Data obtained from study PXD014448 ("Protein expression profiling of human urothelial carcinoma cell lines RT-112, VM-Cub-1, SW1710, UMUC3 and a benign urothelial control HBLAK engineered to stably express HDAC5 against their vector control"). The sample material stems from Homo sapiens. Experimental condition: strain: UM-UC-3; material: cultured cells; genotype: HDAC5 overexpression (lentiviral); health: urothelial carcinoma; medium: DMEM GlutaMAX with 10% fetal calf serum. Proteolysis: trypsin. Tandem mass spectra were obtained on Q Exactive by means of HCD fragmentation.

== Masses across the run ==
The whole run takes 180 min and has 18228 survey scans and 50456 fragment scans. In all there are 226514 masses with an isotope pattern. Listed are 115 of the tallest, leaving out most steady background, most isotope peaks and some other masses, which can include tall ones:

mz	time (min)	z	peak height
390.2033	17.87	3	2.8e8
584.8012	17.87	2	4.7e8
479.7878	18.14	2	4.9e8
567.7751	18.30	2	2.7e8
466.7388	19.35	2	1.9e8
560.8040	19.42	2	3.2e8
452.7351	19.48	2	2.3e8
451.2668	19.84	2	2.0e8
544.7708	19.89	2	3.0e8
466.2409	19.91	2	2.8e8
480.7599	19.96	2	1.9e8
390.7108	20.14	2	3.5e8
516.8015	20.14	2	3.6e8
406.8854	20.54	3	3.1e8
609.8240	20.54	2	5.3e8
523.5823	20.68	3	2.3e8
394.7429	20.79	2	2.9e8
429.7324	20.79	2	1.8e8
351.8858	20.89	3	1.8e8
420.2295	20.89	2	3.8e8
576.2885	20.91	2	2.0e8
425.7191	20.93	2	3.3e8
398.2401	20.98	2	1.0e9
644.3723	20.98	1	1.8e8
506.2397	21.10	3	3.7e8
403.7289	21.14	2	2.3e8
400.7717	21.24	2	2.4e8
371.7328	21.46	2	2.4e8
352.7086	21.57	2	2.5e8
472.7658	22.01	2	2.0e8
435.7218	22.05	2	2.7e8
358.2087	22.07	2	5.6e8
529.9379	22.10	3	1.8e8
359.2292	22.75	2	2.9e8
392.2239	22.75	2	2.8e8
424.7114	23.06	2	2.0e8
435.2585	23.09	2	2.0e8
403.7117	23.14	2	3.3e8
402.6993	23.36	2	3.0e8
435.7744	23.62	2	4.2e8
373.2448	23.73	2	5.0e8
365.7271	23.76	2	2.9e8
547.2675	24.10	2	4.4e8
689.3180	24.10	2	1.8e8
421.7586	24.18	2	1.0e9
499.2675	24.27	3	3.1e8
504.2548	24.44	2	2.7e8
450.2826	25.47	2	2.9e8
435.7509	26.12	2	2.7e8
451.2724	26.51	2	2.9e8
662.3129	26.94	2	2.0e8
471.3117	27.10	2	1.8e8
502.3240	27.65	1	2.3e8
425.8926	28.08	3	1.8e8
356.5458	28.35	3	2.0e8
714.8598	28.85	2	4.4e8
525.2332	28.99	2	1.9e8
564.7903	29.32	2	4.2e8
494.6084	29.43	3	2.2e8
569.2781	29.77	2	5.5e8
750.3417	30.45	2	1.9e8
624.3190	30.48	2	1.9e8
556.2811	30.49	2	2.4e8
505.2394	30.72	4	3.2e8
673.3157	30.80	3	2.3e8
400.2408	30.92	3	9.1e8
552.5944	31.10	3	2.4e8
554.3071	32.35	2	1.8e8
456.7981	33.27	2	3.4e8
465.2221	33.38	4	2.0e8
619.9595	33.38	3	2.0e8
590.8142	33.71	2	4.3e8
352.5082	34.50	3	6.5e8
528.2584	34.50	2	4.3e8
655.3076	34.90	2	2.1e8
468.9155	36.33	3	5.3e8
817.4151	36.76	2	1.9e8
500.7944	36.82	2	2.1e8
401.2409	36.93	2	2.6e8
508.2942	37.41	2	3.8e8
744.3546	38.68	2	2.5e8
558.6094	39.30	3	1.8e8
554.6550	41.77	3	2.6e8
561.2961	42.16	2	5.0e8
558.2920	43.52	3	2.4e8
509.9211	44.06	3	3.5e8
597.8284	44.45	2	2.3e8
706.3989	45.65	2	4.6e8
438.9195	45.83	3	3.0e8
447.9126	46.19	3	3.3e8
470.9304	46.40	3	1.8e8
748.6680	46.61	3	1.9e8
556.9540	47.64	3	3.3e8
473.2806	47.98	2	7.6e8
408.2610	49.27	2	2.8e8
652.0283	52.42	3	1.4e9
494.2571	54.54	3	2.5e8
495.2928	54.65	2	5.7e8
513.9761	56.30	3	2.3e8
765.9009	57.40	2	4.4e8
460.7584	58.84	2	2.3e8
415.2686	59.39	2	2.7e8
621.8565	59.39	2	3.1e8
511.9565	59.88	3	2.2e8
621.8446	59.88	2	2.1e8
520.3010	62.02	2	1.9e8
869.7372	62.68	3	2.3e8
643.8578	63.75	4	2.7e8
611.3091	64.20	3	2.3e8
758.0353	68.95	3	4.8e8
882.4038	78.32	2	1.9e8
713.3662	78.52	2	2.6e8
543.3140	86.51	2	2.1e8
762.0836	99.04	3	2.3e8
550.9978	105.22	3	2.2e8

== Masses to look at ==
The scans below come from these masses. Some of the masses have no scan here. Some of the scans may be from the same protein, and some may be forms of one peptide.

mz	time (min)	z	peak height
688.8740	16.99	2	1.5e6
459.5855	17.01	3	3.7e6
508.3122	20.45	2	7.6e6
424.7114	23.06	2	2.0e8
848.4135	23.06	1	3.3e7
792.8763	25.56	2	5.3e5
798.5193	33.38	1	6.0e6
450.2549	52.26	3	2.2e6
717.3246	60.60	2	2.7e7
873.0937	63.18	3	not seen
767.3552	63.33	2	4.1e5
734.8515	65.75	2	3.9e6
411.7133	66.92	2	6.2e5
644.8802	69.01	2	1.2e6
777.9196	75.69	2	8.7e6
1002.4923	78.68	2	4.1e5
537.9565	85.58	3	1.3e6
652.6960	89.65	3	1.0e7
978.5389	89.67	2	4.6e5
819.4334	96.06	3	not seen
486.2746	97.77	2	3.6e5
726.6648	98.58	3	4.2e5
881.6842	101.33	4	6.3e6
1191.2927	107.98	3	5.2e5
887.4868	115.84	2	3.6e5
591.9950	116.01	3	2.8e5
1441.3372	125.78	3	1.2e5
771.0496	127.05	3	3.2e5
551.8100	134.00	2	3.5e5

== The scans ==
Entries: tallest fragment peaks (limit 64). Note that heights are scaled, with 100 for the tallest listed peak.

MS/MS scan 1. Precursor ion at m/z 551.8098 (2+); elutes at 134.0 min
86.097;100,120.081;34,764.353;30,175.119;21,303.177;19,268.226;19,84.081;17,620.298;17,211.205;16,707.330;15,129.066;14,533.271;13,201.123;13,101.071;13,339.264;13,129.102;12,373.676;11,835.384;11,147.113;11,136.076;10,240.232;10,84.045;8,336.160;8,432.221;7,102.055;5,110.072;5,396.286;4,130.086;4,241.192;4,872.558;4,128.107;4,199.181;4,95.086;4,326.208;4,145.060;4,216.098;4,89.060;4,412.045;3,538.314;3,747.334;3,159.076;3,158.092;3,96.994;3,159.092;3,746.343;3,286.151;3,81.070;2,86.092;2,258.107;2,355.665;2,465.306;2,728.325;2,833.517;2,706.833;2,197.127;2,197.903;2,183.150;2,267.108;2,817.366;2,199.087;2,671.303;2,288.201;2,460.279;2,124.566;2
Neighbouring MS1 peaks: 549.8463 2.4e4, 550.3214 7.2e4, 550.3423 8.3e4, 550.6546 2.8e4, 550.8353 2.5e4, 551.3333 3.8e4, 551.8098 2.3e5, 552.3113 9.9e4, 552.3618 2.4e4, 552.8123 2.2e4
Interpretation: (myr)-GAGSSTEQR (confidence 90%)
Peak assignments: 84.05 = imm E-H2O, 101.07 = imm Q, 102.06 = imm E, 158.09 = y1-NH3, 175.12 = y1, 216.10 = internal-AGS, 240.23 = a1, 268.23 = b1, 286.15 = y2-NH3, 303.18 = y2, 339.26 = b2, 373.68 = y7-H2O(2+), 396.29 = b3, 432.22 = y3, 465.31 = b4-H2O, 533.27 = y4, 620.30 = y5, 707.33 = y6, 746.34 = y7-H2O, 747.33 = y7-NH3, 764.35 = y7, 835.38 = y8

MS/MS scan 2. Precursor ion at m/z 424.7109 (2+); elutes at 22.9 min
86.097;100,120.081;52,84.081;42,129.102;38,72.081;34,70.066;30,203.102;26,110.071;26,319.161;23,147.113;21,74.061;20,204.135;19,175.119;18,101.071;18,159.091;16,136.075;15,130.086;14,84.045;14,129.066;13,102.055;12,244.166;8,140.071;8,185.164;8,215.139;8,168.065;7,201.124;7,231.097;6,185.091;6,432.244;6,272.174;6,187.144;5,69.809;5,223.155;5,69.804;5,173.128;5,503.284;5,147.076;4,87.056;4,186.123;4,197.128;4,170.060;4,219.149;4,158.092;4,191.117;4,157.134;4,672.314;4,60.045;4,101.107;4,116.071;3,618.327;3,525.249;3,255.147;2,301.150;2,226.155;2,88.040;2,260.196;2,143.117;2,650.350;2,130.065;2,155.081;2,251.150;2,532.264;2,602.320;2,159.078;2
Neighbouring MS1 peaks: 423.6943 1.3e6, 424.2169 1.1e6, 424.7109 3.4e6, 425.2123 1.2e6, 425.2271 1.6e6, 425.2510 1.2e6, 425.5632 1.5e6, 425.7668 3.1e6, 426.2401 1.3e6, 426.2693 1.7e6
Interpretation: TEWLDGK (confidence 99%)
Peak assignments: 74.06 = a1, 84.05 = imm E-H2O, 84.08 = imm K-NH3, 86.10 = imm L/I, 88.04 = imm D, 101.11 = imm K, 102.06 = imm E, 129.10 = y1-H2O, 130.09 = y1-NH3, 147.11 = y1, 159.09 = imm W, 186.12 = y2-H2O, 203.10 = a2, 204.14 = y2, 231.10 = b2, 301.15 = y3-H2O, 319.16 = y3, 432.24 = y4, 618.33 = y5

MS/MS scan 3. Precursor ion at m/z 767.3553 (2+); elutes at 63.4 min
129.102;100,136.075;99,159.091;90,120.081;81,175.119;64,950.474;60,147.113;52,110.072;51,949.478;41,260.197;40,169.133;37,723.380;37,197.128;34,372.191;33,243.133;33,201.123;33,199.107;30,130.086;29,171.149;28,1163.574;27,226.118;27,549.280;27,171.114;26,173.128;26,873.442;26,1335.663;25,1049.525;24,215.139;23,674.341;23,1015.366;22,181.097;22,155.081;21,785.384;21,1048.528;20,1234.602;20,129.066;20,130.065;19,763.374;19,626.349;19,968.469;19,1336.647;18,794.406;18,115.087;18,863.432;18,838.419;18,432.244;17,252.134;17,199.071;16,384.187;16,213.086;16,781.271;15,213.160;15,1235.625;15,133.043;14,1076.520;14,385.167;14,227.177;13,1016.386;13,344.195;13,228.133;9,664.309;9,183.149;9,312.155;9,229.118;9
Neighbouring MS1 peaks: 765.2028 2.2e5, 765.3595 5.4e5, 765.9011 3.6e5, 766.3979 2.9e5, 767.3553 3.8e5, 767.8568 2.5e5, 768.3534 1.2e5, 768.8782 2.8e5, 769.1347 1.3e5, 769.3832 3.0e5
Interpretation: (pyro)-QFLEC(cam)AQNQGDIK (confidence 99%)
Peak assignments: 120.08 = imm F, 129.10 = y1-H2O, 130.09 = y1-NH3, 133.04 = imm C(cam), 147.11 = y1, 260.20 = y2, 344.20 = a3, 372.19 = b3, 432.24 = y4, 674.34 = y6, 785.38 = y7-NH3, 873.44 = y8
Probably mixed in: VPTANVSVVDLTC(cam)R, 2+, precursor 765.90. Ions: 175.12 = y1, 197.13 = b2, 549.28 = y4, 664.31 = y5, 763.37 = y6, 949.48 = y8

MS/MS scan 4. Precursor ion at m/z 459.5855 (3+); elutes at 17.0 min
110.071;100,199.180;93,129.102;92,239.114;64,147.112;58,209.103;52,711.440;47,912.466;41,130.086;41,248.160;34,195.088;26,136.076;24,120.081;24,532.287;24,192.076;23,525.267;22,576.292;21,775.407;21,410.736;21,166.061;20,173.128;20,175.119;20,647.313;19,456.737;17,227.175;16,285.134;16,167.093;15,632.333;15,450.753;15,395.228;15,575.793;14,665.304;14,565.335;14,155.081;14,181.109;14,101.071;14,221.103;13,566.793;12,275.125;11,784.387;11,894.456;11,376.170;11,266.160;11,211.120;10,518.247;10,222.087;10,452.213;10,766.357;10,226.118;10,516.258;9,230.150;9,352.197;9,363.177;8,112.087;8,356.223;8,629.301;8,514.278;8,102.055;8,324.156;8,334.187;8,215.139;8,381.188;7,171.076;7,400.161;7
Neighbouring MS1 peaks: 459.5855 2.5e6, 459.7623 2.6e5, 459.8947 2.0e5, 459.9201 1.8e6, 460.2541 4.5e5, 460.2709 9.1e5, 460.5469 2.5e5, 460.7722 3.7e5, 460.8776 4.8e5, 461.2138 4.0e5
Interpretation: LLTHHKDHFTK (confidence 99%)
Peak assignments: 110.07 = imm H, 120.08 = imm F, 129.10 = y1-H2O, 130.09 = y1-NH3, 147.11 = y1, 199.18 = a2, 211.12 = internal-TH-CO, 215.14 = internal-LT, 221.10 = internal-TH-H2O, 227.18 = b2, 230.15 = y2-H2O, 239.11 = internal-TH, 248.16 = y2, 266.16 = internal-HK, 275.13 = internal-HH, 285.13 = internal-HF, 334.19 = internal-LTH-H2O, 352.20 = internal-LTH, 376.17 = internal-THH, 381.19 = internal-HKD, 395.23 = y3, 400.16 = internal-DHF, 456.74 = y7(2+), 514.28 = y4-H2O, 516.26 = y8-H2O(2+), 518.25 = internal-HHKD, 525.27 = y8(2+), 532.29 = y4, 575.79 = y9(2+), 629.30 = y5-H2O, 632.33 = y10(2+), 647.31 = y5, 775.41 = y6, 894.46 = y7-H2O, 912.47 = y7

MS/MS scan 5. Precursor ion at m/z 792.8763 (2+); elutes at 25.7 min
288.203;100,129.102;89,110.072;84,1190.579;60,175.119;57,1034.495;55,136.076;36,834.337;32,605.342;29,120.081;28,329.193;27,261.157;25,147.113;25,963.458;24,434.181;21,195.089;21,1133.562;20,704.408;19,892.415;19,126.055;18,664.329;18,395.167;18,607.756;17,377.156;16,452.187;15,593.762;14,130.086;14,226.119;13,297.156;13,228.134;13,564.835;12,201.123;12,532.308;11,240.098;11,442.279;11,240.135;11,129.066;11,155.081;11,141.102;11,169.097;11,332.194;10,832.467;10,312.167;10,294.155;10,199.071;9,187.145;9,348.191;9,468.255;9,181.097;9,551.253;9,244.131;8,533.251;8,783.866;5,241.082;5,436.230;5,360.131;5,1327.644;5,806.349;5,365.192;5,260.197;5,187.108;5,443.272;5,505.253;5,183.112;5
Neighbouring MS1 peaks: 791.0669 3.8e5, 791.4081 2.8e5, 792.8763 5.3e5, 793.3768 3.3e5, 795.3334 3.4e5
Interpretation: EQHGVAASC(cam)LEDLR (confidence 99%)
Peak assignments: 110.07 = imm H, 175.12 = y1, 195.09 = internal-HG, 228.13 = internal-GVA, 240.10 = b2-H2O, 241.08 = b2-NH3, 288.20 = y2, 294.16 = internal-HGV, 365.19 = internal-HGVA, 377.16 = b3-H2O, 395.17 = b3, 434.18 = b4-H2O, 452.19 = b4, 533.25 = b5-H2O, 551.25 = b5, 664.33 = y12(2+), 783.87 = p-H2O(2+), 892.42 = y7, 963.46 = y8, 1034.50 = y9, 1133.56 = y10, 1190.58 = y11, 1327.64 = y12

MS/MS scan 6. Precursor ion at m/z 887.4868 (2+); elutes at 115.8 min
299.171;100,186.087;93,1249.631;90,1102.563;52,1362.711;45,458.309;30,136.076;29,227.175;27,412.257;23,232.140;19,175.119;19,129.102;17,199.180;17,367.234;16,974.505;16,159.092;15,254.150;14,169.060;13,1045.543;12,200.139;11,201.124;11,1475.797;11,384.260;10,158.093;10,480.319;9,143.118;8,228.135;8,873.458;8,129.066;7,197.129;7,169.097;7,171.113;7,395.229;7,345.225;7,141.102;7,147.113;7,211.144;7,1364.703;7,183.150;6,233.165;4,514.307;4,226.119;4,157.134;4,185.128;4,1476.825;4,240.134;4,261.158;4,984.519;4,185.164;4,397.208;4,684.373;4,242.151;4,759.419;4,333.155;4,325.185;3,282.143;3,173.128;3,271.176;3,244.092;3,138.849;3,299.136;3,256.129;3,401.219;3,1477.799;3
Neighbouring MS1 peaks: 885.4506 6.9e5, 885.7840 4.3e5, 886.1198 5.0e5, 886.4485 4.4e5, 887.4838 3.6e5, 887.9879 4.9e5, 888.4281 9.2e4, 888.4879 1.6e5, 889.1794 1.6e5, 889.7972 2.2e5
Interpretation: GQLLIFGATNWDLIGR (confidence 99%)
Peak assignments: 129.07 = internal-GA, 143.12 = internal-IG-CO, 158.09 = a2, 159.09 = imm W, 169.06 = b2-NH3, 171.11 = internal-IG, 175.12 = y1, 186.09 = b2, 199.18 = internal-LL-CO, 227.18 = internal-LL, 232.14 = y2, 233.17 = internal-IF-CO, 242.15 = internal-QL, 261.16 = internal-IF, 271.18 = a3, 282.14 = b3-NH3, 299.17 = b3, 345.23 = y3, 384.26 = a4, 395.23 = b4-NH3, 412.26 = b4, 458.31 = y4, 759.42 = y6, 873.46 = y7, 974.51 = y8, 1045.54 = y9, 1102.56 = y10, 1249.63 = y11, 1362.71 = y12, 1475.80 = y13

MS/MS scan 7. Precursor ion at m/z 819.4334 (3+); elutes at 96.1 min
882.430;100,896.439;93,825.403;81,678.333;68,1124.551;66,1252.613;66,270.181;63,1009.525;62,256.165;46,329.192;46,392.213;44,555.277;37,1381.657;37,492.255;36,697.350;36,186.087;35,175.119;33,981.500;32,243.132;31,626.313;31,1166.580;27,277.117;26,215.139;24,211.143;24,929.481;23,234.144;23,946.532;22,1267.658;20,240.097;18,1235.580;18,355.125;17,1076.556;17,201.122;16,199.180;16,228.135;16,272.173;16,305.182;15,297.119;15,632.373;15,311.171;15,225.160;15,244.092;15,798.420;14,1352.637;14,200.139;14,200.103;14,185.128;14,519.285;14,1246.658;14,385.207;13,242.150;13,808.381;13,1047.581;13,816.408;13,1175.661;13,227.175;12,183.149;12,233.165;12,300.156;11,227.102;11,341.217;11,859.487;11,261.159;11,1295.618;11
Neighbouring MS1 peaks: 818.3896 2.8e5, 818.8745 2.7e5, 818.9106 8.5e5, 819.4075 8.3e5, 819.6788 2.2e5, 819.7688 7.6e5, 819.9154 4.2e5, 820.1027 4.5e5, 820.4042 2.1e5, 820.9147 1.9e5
Interpretation: RPLTSC(cam)TIFLGYTSNLISSGIR (confidence 90%)
Peak assignments: 175.12 = y1, 519.29 = y5, 632.37 = y6, 697.35 = b6-H2O, 816.41 = b7, 859.49 = y8, 929.48 = b8, 946.53 = y9, 1047.58 = y10, 1076.56 = b9, 1246.66 = b11, 1267.66 = y12
Probably mixed in: AALEQDLAFWYGPR, 2+, precursor 818.91. Ions: 256.17 = b3, 272.17 = y2, 329.19 = y3, 385.21 = b4, 492.26 = y4, 678.33 = y5, 825.40 = y6, 896.44 = y7, 1009.53 = y8, 1124.55 = y9, 1252.61 = y10, 1381.66 = y11

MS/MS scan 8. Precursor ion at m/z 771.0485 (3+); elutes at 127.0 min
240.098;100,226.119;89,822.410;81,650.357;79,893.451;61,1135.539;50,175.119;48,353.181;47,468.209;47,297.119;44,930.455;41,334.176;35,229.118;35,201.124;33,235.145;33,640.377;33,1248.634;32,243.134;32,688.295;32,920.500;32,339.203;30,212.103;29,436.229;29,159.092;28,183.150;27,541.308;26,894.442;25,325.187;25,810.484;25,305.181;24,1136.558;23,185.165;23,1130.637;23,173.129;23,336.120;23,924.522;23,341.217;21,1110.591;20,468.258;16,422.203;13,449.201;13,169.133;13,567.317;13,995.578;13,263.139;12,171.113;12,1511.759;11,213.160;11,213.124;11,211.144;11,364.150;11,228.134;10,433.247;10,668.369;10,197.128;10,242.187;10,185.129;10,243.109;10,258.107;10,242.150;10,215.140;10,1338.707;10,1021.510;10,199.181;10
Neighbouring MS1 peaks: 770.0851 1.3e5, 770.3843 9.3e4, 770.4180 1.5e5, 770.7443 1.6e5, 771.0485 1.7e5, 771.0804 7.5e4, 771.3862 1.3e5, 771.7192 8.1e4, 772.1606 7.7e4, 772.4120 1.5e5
Interpretation: (pyro)-QQLDYGIYVINQAGDTIFNR (confidence 99%)
Peak assignments: 175.12 = y1, 212.10 = a2, 240.10 = b2, 325.19 = a3, 334.18 = internal-YGI, 336.12 = internal-DYG, 353.18 = b3, 433.25 = internal-GIYV, 436.23 = y3, 449.20 = internal-LDYG, 468.21 = b4, 650.36 = y5, 688.30 = b6, 822.41 = y7, 893.45 = y8, 1021.51 = y9, 1135.54 = y10, 1248.63 = y11

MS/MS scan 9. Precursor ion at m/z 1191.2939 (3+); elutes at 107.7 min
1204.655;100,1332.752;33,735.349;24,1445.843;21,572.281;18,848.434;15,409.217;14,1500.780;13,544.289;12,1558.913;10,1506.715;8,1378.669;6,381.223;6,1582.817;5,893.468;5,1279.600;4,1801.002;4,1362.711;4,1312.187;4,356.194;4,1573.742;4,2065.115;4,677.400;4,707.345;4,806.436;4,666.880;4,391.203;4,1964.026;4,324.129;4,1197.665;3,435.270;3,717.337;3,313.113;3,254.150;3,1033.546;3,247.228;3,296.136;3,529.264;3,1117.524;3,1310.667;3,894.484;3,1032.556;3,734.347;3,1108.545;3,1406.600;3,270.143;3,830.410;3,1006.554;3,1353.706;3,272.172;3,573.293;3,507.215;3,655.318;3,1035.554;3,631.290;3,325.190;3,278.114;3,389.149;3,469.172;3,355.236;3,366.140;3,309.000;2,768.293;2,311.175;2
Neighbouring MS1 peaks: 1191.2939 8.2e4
Interpretation: IASHYYITNDTVQTYN(deam)QLLKPTLSEIELFR (confidence 60%); IASHYYITNDTVQTYNQ(deam)LLKPTLSEIELFR (confidence 15%); IASHYYITNDTVQ(deam)TYNQLLKPTLSEIELFR (confidence 10%)
Peak assignments (top candidate): 254.15 = b3-H2O, 296.14 = internal-ASH, 355.24 = internal-QLL, 381.22 = a4, 391.20 = b4-H2O, 409.22 = b4, 435.27 = y3, 544.29 = a5, 572.28 = b5, 631.29 = b11-H2O(2+), 666.88 = y11(2+), 677.40 = y5, 717.34 = b6-H2O, 735.35 = b6, 806.44 = y6, 830.41 = b7-H2O, 848.43 = b7, 893.47 = y7, 1006.55 = y8, 1033.55 = y17(2+), 1197.67 = y20(2+), 1204.66 = y10, 1279.60 = b11, 1312.19 = y22(2+), 1332.75 = y11, 1353.71 = y23-H2O(2+), 1362.71 = y23(2+), 1378.67 = b12, 1445.84 = y12, 1500.78 = y25(2+), 1506.72 = b13, 1558.91 = y13

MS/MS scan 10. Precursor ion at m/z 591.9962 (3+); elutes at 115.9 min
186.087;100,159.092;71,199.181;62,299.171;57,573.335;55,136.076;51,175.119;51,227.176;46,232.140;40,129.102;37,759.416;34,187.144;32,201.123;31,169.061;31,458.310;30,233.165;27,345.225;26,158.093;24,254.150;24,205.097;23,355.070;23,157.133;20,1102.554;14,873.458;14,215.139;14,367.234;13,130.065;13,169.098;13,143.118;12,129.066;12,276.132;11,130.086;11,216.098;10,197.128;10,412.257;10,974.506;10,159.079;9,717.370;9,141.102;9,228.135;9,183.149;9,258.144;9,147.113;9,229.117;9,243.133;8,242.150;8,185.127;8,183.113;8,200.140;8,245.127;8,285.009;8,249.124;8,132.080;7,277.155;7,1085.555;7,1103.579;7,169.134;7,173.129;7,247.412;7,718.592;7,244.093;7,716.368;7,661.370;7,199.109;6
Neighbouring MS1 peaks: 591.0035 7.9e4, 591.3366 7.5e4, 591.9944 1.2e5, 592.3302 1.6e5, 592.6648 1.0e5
Same neutral mass as scan 6, in a different charge state and at about the same time. The peaks in common include scan 6's y1, y2, y3, y4, y6, y7, y8 and y10.
Interpretation: GQLLIFGATNWDLIGR (confidence 99%)
Peak assignments: 129.07 = internal-GA, 158.09 = a2, 159.09 = imm W, 169.06 = b2-NH3, 175.12 = y1, 186.09 = b2, 199.18 = internal-LL-CO, 201.12 = internal-DL-CO, 205.10 = internal-FG, 216.10 = internal-TN, 227.18 = internal-LL, 229.12 = internal-DL, 232.14 = y2, 242.15 = internal-QL, 276.13 = internal-FGA, 299.17 = b3, 345.23 = y3, 412.26 = b4, 458.31 = y4, 573.34 = y5, 759.42 = y6, 873.46 = y7, 974.51 = y8, 1102.55 = y10

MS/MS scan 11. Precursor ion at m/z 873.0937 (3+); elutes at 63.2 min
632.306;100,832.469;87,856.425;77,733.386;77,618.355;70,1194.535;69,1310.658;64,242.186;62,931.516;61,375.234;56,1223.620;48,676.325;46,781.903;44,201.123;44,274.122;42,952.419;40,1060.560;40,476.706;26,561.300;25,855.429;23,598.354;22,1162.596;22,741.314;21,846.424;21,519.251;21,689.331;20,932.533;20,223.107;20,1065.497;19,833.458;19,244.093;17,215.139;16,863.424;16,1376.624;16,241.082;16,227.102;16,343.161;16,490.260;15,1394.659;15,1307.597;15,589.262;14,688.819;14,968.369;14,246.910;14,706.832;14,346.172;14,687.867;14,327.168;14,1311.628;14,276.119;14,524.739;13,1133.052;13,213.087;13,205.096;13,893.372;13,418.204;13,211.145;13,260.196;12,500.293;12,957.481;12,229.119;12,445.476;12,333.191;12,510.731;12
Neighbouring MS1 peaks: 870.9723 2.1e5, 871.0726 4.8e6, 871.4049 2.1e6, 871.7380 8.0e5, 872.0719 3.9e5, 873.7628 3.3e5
Interpretation: FC(cam)NRYPNIELSYEVVDKDSIR (confidence 99%)
Peak assignments: 375.23 = y3, 476.71 = b7(2+), 490.26 = y4, 524.74 = b8-NH3(2+), 589.26 = b9-NH3(2+), 618.36 = y5, 688.82 = b11-H2O(2+), 733.39 = y6, 741.31 = b5, 931.52 = y8, 952.42 = b7, 1060.56 = y9, 1065.50 = b8, 1194.54 = b9, 1223.62 = y10, 1307.60 = b10, 1310.66 = y11, 1376.62 = b11-H2O, 1394.66 = b11

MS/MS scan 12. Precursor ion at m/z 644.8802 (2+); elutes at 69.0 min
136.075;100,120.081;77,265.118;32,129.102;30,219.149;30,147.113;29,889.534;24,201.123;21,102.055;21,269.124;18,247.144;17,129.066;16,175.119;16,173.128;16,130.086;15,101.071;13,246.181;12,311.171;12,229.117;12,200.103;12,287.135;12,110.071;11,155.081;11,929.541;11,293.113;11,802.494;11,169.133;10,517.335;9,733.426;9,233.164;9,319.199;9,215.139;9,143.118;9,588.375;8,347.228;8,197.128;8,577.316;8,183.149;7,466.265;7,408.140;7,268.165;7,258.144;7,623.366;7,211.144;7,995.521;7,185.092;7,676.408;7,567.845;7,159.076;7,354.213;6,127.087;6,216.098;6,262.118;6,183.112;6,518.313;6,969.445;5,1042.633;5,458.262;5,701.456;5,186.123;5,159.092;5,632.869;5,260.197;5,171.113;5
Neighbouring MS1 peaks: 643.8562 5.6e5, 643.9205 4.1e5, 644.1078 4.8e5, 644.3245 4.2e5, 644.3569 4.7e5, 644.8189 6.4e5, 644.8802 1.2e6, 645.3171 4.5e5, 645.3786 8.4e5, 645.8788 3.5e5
Interpretation: AGASISTLAGLSLK (confidence 99%)
Peak assignments: 101.07 = a2, 129.07 = b2, 129.10 = y1-H2O, 130.09 = y1-NH3, 147.11 = y1, 200.10 = b3, 216.10 = internal-GAS, 258.14 = internal-GLS, 260.20 = y2, 269.12 = b4-H2O, 287.14 = b4, 347.23 = y3, 517.34 = y5, 588.38 = y6, 701.46 = y7, 889.53 = y9

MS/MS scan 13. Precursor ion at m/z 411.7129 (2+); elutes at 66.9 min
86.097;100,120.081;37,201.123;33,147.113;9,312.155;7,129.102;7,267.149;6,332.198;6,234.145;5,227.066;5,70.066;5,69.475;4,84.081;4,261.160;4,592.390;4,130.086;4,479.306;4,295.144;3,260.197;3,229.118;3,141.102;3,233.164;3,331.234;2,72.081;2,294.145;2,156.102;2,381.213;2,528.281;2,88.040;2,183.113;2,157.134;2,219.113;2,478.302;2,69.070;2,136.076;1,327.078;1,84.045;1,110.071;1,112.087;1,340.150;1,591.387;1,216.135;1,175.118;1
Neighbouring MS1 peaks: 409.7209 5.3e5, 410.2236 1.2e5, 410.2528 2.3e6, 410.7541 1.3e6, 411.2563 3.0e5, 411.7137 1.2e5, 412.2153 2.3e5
Interpretation: unidentified

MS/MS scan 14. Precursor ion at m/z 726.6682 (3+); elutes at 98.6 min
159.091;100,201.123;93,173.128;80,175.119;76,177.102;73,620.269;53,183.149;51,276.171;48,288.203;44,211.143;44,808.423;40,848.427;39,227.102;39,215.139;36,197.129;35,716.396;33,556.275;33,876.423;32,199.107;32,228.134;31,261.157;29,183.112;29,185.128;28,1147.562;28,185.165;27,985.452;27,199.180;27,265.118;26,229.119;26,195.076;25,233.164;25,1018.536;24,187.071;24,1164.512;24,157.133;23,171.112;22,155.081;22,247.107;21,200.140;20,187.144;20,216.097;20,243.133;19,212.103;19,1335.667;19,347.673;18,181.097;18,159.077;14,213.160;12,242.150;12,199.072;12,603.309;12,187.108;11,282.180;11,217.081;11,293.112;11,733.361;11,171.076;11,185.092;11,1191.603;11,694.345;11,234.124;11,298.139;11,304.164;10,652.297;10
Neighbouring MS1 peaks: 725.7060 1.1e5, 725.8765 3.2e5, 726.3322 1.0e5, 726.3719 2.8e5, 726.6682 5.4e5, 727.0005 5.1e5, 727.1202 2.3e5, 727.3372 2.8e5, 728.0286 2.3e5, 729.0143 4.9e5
Interpretation: QVDDLASVWC(cam)QC(cam)GELELR (confidence 90%)
Peak assignments: 159.09 = imm W, 175.12 = y1, 200.14 = a2, 228.13 = b2, 288.20 = y2, 716.40 = y6, 876.42 = y7, 1164.51 = y9

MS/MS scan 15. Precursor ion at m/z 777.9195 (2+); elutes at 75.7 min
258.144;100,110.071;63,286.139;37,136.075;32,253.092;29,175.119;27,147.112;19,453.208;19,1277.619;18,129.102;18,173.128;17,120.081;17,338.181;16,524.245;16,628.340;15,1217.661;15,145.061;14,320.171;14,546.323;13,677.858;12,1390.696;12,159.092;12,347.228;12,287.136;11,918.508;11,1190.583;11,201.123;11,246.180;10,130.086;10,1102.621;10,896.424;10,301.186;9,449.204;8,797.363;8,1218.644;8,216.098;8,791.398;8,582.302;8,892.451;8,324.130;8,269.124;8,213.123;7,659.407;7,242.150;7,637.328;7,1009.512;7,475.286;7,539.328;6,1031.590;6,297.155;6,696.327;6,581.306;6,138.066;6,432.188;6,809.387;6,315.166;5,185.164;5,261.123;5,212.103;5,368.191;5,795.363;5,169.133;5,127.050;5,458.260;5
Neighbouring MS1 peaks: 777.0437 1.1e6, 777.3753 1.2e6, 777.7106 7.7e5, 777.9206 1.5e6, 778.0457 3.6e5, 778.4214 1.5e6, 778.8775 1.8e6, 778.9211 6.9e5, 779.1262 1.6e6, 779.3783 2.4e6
Interpretation: SLHDALC(cam)VLAQTVK (confidence 99%)
Peak assignments: 110.07 = imm H, 129.10 = y1-H2O, 130.09 = y1-NH3, 147.11 = y1, 173.13 = a2, 201.12 = b2, 246.18 = y2, 253.09 = internal-HD, 320.17 = b3-H2O, 324.13 = internal-HDA, 338.18 = b3, 347.23 = y3, 453.21 = b4, 458.26 = y4-NH3, 475.29 = y4, 524.25 = b5, 546.32 = y5, 637.33 = b6, 659.41 = y6, 677.86 = y12(2+), 797.36 = b7, 896.42 = b8, 918.51 = y8, 1009.51 = b9, 1031.59 = y9, 1102.62 = y10, 1217.66 = y11

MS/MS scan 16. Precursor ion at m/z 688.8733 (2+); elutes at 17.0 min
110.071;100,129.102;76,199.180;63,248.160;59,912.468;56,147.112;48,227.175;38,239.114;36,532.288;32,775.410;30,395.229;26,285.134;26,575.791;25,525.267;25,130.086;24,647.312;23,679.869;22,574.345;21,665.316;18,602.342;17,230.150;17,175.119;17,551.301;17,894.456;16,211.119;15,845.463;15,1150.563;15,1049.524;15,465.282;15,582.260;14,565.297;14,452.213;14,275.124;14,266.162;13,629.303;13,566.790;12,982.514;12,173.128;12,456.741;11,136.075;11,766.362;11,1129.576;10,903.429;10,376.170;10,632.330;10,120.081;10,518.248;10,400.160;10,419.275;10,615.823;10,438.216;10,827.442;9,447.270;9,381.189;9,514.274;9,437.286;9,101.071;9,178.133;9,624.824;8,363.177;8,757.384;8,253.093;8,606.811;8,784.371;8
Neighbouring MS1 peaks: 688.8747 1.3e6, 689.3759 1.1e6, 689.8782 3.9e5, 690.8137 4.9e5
Same neutral mass as scan 4, at another charge and at about the same time. Recurring here: scan 4's y4, y5, y6, y7, y7(2+), y8(2+), y9(2+) and y10(2+).
Interpretation: LLTHHKDHFTK (confidence 99%)
Peak assignments: 110.07 = imm H, 120.08 = imm F, 129.10 = y1-H2O, 130.09 = y1-NH3, 147.11 = y1, 199.18 = a2, 211.12 = internal-TH-CO, 227.18 = b2, 230.15 = y2-H2O, 239.11 = internal-TH, 248.16 = y2, 253.09 = internal-DH, 266.16 = internal-HK, 275.12 = internal-HH, 285.13 = internal-HF, 376.17 = internal-THH, 381.19 = internal-HKD, 395.23 = y3, 400.16 = internal-DHF, 437.29 = a4, 447.27 = b4-H2O, 456.74 = y7(2+), 465.28 = b4, 514.27 = y4-H2O, 518.25 = internal-HHKD, 525.27 = y8(2+), 532.29 = y4, 565.30 = b9(2+), 566.79 = y9-H2O(2+), 574.35 = a5, 575.79 = y9(2+), 602.34 = b5, 606.81 = b10-H2O(2+), 615.82 = b10(2+), 629.30 = y5-H2O, 632.33 = y10(2+), 647.31 = y5, 679.87 = p-H2O(2+), 775.41 = y6, 845.46 = b7, 894.46 = y7-H2O, 912.47 = y7, 982.51 = b8, 1049.52 = y8

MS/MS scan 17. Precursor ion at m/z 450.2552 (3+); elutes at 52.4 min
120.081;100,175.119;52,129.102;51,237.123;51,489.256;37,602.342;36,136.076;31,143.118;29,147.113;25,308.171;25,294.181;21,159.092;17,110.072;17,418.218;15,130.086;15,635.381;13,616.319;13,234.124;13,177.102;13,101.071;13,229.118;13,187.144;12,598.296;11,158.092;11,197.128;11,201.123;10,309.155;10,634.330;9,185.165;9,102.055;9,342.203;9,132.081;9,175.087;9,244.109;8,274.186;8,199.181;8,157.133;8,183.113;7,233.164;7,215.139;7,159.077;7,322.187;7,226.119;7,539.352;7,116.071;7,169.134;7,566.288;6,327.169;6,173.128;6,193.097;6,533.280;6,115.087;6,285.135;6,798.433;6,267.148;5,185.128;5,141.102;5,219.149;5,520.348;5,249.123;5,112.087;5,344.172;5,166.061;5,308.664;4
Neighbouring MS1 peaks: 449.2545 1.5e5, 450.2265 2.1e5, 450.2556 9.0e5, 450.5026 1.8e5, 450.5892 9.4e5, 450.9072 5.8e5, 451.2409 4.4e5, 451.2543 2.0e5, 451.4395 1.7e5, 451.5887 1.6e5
Interpretation: (cam)-IHPQTIIAGWR (confidence 60%); IH(cam)PQTIIAGWR (confidence 10%)
Peak assignments (top candidate): 101.07 = imm Q, 110.07 = imm H, 112.09 = imm R-NH3, 143.12 = a1, 158.09 = y1-NH3, 159.09 = imm W, 175.12 = y1, 267.15 = b4(2+), 308.17 = b2, 308.66 = b5-H2O(2+), 309.16 = b5-NH3(2+), 344.17 = y2-NH3, 418.22 = y3, 489.26 = y4, 533.28 = b4, 602.34 = y5, 616.32 = b5-H2O, 634.33 = b5

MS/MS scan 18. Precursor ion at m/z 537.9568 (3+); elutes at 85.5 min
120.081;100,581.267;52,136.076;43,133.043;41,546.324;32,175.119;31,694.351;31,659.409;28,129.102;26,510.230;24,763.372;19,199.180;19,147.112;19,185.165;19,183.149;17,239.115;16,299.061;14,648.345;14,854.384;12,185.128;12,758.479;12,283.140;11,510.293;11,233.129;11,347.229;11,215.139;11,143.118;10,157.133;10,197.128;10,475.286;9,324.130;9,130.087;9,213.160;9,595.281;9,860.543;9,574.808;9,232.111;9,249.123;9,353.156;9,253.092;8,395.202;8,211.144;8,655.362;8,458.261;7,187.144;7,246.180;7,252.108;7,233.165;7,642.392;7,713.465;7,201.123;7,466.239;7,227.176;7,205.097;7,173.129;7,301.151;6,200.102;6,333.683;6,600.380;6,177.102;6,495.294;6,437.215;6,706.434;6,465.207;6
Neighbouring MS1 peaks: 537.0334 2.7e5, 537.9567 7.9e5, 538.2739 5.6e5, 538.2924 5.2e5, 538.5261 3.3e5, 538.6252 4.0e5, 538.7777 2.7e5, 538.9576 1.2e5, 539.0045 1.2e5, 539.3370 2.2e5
Relative to scan 15, the neutral mass is about 57.02 Da heavier. The peaks in common include scan 15's y1, y2, y3, y4, y5 and y6. Shifted by that mass: scan 15's b3 to 395.20, b4 to 510.23, b5 to 581.27, b6 to 694.35, b7 to 854.38.
Interpretation: (cam)-SLHDALC(cam)VLAQTVK (confidence 55%); SLH(cam)DALC(cam)VLAQTVK (confidence 15%)
Peak assignments (top candidate): 129.10 = y1-H2O, 130.09 = y1-NH3, 133.04 = imm C(cam), 147.11 = y1, 246.18 = y2, 283.14 = internal-AQT-H2O, 301.15 = internal-AQT, 324.13 = internal-HDA, 347.23 = y3, 395.20 = b3, 437.22 = internal-LHDA, 458.26 = y4-NH3, 475.29 = y4, 510.23 = b4, 546.32 = y5, 581.27 = b5, 659.41 = y6, 694.35 = b6, 758.48 = y7, 854.38 = b7

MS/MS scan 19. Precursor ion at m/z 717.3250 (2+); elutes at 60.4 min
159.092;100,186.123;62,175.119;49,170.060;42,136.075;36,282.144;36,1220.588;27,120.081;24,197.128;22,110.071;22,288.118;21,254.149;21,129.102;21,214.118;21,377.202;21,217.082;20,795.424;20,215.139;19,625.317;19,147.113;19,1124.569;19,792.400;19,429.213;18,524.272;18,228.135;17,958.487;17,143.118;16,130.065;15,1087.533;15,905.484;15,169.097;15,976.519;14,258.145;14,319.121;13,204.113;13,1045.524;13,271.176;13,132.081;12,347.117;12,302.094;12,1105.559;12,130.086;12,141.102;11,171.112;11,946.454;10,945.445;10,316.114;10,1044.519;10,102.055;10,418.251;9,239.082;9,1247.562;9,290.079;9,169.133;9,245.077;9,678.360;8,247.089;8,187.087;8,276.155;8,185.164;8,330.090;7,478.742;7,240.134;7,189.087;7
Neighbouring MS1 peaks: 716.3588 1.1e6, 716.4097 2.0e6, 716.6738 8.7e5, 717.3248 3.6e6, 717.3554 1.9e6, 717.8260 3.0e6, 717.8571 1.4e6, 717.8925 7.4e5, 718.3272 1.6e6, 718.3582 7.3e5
Interpretation: WC(cam)EYGLTFTEK (confidence 99%)
Peak assignments: 102.06 = imm E, 120.08 = imm F, 129.10 = y1-H2O, 130.09 = y1-NH3, 136.08 = imm Y, 147.11 = y1, 159.09 = imm W, 258.15 = y2-H2O, 276.16 = y2, 319.12 = a2, 347.12 = b2, 377.20 = y3, 524.27 = y4, 625.32 = y5, 795.42 = y7, 958.49 = y8, 1087.53 = y9, 1247.56 = y10

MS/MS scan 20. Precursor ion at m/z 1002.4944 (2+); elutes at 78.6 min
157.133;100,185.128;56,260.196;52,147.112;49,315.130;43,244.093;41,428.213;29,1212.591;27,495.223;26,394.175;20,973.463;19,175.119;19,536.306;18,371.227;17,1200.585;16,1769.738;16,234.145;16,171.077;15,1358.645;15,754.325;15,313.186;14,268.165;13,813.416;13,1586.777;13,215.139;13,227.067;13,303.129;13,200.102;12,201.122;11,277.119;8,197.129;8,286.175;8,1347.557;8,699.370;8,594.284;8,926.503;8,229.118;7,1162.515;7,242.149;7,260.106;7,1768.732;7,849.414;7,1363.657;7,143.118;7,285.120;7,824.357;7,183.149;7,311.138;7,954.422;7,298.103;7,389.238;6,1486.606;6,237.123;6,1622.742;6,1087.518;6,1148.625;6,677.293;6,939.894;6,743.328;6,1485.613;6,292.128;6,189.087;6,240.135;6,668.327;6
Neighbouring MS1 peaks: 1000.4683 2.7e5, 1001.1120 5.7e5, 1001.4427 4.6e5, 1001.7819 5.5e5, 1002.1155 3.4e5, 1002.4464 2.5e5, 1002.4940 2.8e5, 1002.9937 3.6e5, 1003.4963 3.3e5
Interpretation: no peptide assigned

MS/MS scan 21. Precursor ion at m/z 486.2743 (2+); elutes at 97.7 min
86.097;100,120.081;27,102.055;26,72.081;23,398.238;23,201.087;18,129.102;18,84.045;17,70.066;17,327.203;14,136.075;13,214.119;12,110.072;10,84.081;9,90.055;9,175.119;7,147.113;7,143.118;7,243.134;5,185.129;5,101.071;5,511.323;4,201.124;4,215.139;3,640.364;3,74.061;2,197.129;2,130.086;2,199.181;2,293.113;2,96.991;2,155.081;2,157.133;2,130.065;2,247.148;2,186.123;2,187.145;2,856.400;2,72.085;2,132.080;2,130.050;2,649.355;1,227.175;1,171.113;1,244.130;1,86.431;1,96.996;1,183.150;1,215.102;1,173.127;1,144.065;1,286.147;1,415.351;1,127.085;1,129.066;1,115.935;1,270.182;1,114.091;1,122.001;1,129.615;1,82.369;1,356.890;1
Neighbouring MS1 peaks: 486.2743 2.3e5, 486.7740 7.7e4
Interpretation: (cam)-VGLALELEA (confidence 75%)
Peak assignments: 72.08 = imm V, 84.05 = imm E-H2O, 86.10 = imm L/I, 90.06 = y1, 102.06 = imm E, 129.10 = a1, 143.12 = internal-GL-CO, 157.13 = internal-LA-CO, 171.11 = internal-GL, 185.13 = internal-LA, 186.12 = a2, 201.09 = y2-H2O, 214.12 = b2, 215.14 = internal-LE-CO, 243.13 = internal-LE, 327.20 = b3, 398.24 = b4, 511.32 = b5, 640.36 = b6

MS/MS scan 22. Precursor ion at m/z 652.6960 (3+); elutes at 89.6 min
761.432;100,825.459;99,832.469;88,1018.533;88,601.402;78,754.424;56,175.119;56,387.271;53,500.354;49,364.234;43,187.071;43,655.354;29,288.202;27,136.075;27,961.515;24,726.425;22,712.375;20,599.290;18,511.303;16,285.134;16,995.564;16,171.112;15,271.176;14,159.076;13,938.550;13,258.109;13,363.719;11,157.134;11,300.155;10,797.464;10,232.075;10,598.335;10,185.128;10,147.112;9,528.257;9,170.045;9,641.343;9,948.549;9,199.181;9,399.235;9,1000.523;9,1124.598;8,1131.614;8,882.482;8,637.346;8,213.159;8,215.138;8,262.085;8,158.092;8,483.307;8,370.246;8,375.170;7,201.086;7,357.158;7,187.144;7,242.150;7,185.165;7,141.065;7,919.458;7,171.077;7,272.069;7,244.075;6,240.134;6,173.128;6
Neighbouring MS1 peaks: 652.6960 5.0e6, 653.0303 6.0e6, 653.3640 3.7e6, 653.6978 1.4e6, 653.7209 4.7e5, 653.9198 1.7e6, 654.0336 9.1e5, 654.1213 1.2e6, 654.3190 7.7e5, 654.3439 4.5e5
Interpretation: LIHFSGVALGEAC(cam)TIVLR (confidence 99%)
Peak assignments: 157.13 = internal-AL-CO, 158.09 = y1-NH3, 159.08 = internal-GE-CO, 171.11 = internal-VA, 175.12 = y1, 185.13 = internal-AL, 185.17 = internal-IV-CO, 187.07 = internal-GE, 187.14 = internal-TI-CO, 199.18 = a2, 201.09 = internal-EA, 213.16 = internal-IV, 215.14 = internal-TI, 232.08 = internal-AC(cam), 242.15 = internal-ALG, 244.08 = internal-C(cam)T-H2O, 258.11 = internal-GEA, 262.09 = internal-C(cam)T, 271.18 = y2-NH3, 285.13 = internal-HF, 288.20 = y2, 300.16 = internal-LGE, 357.16 = internal-C(cam)TI-H2O, 364.23 = b3, 370.25 = y3-NH3, 375.17 = internal-C(cam)TI, 387.27 = y3, 483.31 = a4, 500.35 = y4, 511.30 = b4, 598.34 = b5, 601.40 = y5, 637.35 = b6-H2O, 655.35 = b6, 726.43 = a7, 754.42 = b7, 761.43 = y6, 797.46 = a8, 825.46 = b8, 832.47 = y7, 882.48 = b17-H2O(2+), 938.55 = b9, 961.52 = y8, 995.56 = b10, 1000.52 = y9-H2O, 1018.53 = y9, 1124.60 = b11, 1131.61 = y10

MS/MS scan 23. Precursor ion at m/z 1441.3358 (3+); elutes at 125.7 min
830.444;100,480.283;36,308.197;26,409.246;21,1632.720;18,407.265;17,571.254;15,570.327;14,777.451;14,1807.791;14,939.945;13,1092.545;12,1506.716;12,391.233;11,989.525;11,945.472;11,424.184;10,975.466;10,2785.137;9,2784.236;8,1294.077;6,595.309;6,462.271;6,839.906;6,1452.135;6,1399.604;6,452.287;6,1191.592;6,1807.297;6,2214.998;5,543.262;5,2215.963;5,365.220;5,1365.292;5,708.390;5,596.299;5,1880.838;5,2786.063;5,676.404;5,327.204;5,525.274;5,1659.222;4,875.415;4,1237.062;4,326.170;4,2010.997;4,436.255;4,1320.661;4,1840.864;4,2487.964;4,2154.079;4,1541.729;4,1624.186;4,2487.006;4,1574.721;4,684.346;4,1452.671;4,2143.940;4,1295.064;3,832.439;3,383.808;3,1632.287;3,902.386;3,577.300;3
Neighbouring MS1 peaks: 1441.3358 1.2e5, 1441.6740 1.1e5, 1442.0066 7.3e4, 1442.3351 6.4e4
Interpretation: DIPPLTAPVTPDSGYSSAHAEATYEEDWEVFDPYYFIK with an M+1 precursor (confidence 90%)
Peak assignments: 308.20 = internal-IPP, 326.17 = b3, 407.27 = y3, 409.25 = internal-PPLT, 424.18 = internal-PYY, 480.28 = internal-PPLTA, 570.33 = y4, 571.25 = internal-PYYF, 596.30 = y9(2+), 708.39 = b7, 830.44 = y6, 945.47 = y7, 1092.55 = y8, 1191.59 = y9, 1320.66 = y10, 1506.72 = y11, 1807.30 = y31(2+), 1807.79 = y31(2+) iso1, 2143.94 = y16, 2215.00 = y17

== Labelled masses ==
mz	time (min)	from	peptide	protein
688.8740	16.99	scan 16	LLTHHKDHFTK	CCT2
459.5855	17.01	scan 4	LLTHHKDHFTK	CCT2
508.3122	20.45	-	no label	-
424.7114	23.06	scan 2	TEWLDGK	PPIA (or a close relative)
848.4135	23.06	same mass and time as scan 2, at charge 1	TEWLDGK	PPIA (or a close relative)
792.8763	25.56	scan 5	EQHGVAASC(cam)LEDLR	DFFA
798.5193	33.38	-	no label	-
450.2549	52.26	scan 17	(cam)-IHPQTIIAGWR (uncertain)	CCT2, if the peptide is right
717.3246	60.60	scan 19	WC(cam)EYGLTFTEK	VDAC2
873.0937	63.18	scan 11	FC(cam)NRYPNIELSYEVVDKDSIR	SNRNP200
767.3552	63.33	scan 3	(pyro)-QFLEC(cam)AQNQGDIK	CHCHD2 (or a close relative)
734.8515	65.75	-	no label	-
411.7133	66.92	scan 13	no label	-
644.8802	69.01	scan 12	AGASISTLAGLSLK	DCTN4
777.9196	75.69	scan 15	SLHDALC(cam)VLAQTVK	CCT2
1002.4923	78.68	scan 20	no label	-
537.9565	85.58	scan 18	(cam)-SLHDALC(cam)VLAQTVK (uncertain)	CCT2, if the peptide is right
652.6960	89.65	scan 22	LIHFSGVALGEAC(cam)TIVLR	CCT2
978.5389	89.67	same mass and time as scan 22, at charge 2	LIHFSGVALGEAC(cam)TIVLR	CCT2
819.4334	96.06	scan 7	RPLTSC(cam)TIFLGYTSNLISSGIR	DHPS
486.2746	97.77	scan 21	(cam)-VGLALELEA (uncertain)	VDAC2, if the peptide is right
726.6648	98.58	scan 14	QVDDLASVWC(cam)QC(cam)GELELR	XAB2
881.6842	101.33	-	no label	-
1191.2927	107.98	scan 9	IASHYYITNDTVQTYN(deam)QLLKPTLSEIELFR (site uncertain)	SNRNP200
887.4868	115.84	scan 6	GQLLIFGATNWDLIGR	RCC2
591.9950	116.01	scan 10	GQLLIFGATNWDLIGR	RCC2
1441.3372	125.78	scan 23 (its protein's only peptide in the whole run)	DIPPLTAPVTPDSGYSSAHAEATYEEDWEVFDPYYFIK with an M+1 precursor	CTDSPL2 (rests on one peptide)
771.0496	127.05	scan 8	(pyro)-QQLDYGIYVINQAGDTIFNR	B4GALT1
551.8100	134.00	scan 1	(myr)-GAGSSTEQR	AKAP12

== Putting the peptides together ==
- Scans 4, 15, 16 and 22: 3 peptides of T-complex protein 1 subunit beta (CCT2, P78371). These scans cover residues 171-181, 359-376 and 389-402 of its 535 residues. Scans 17 and 18 may belong here too.
- Scans 9 and 11: 2 peptides of U5 small nuclear ribonucleoprotein 200 kDa helicase (SNRNP200, O75643). These scans cover residues 987-1016 and 2010-2030 of its 2136 residues.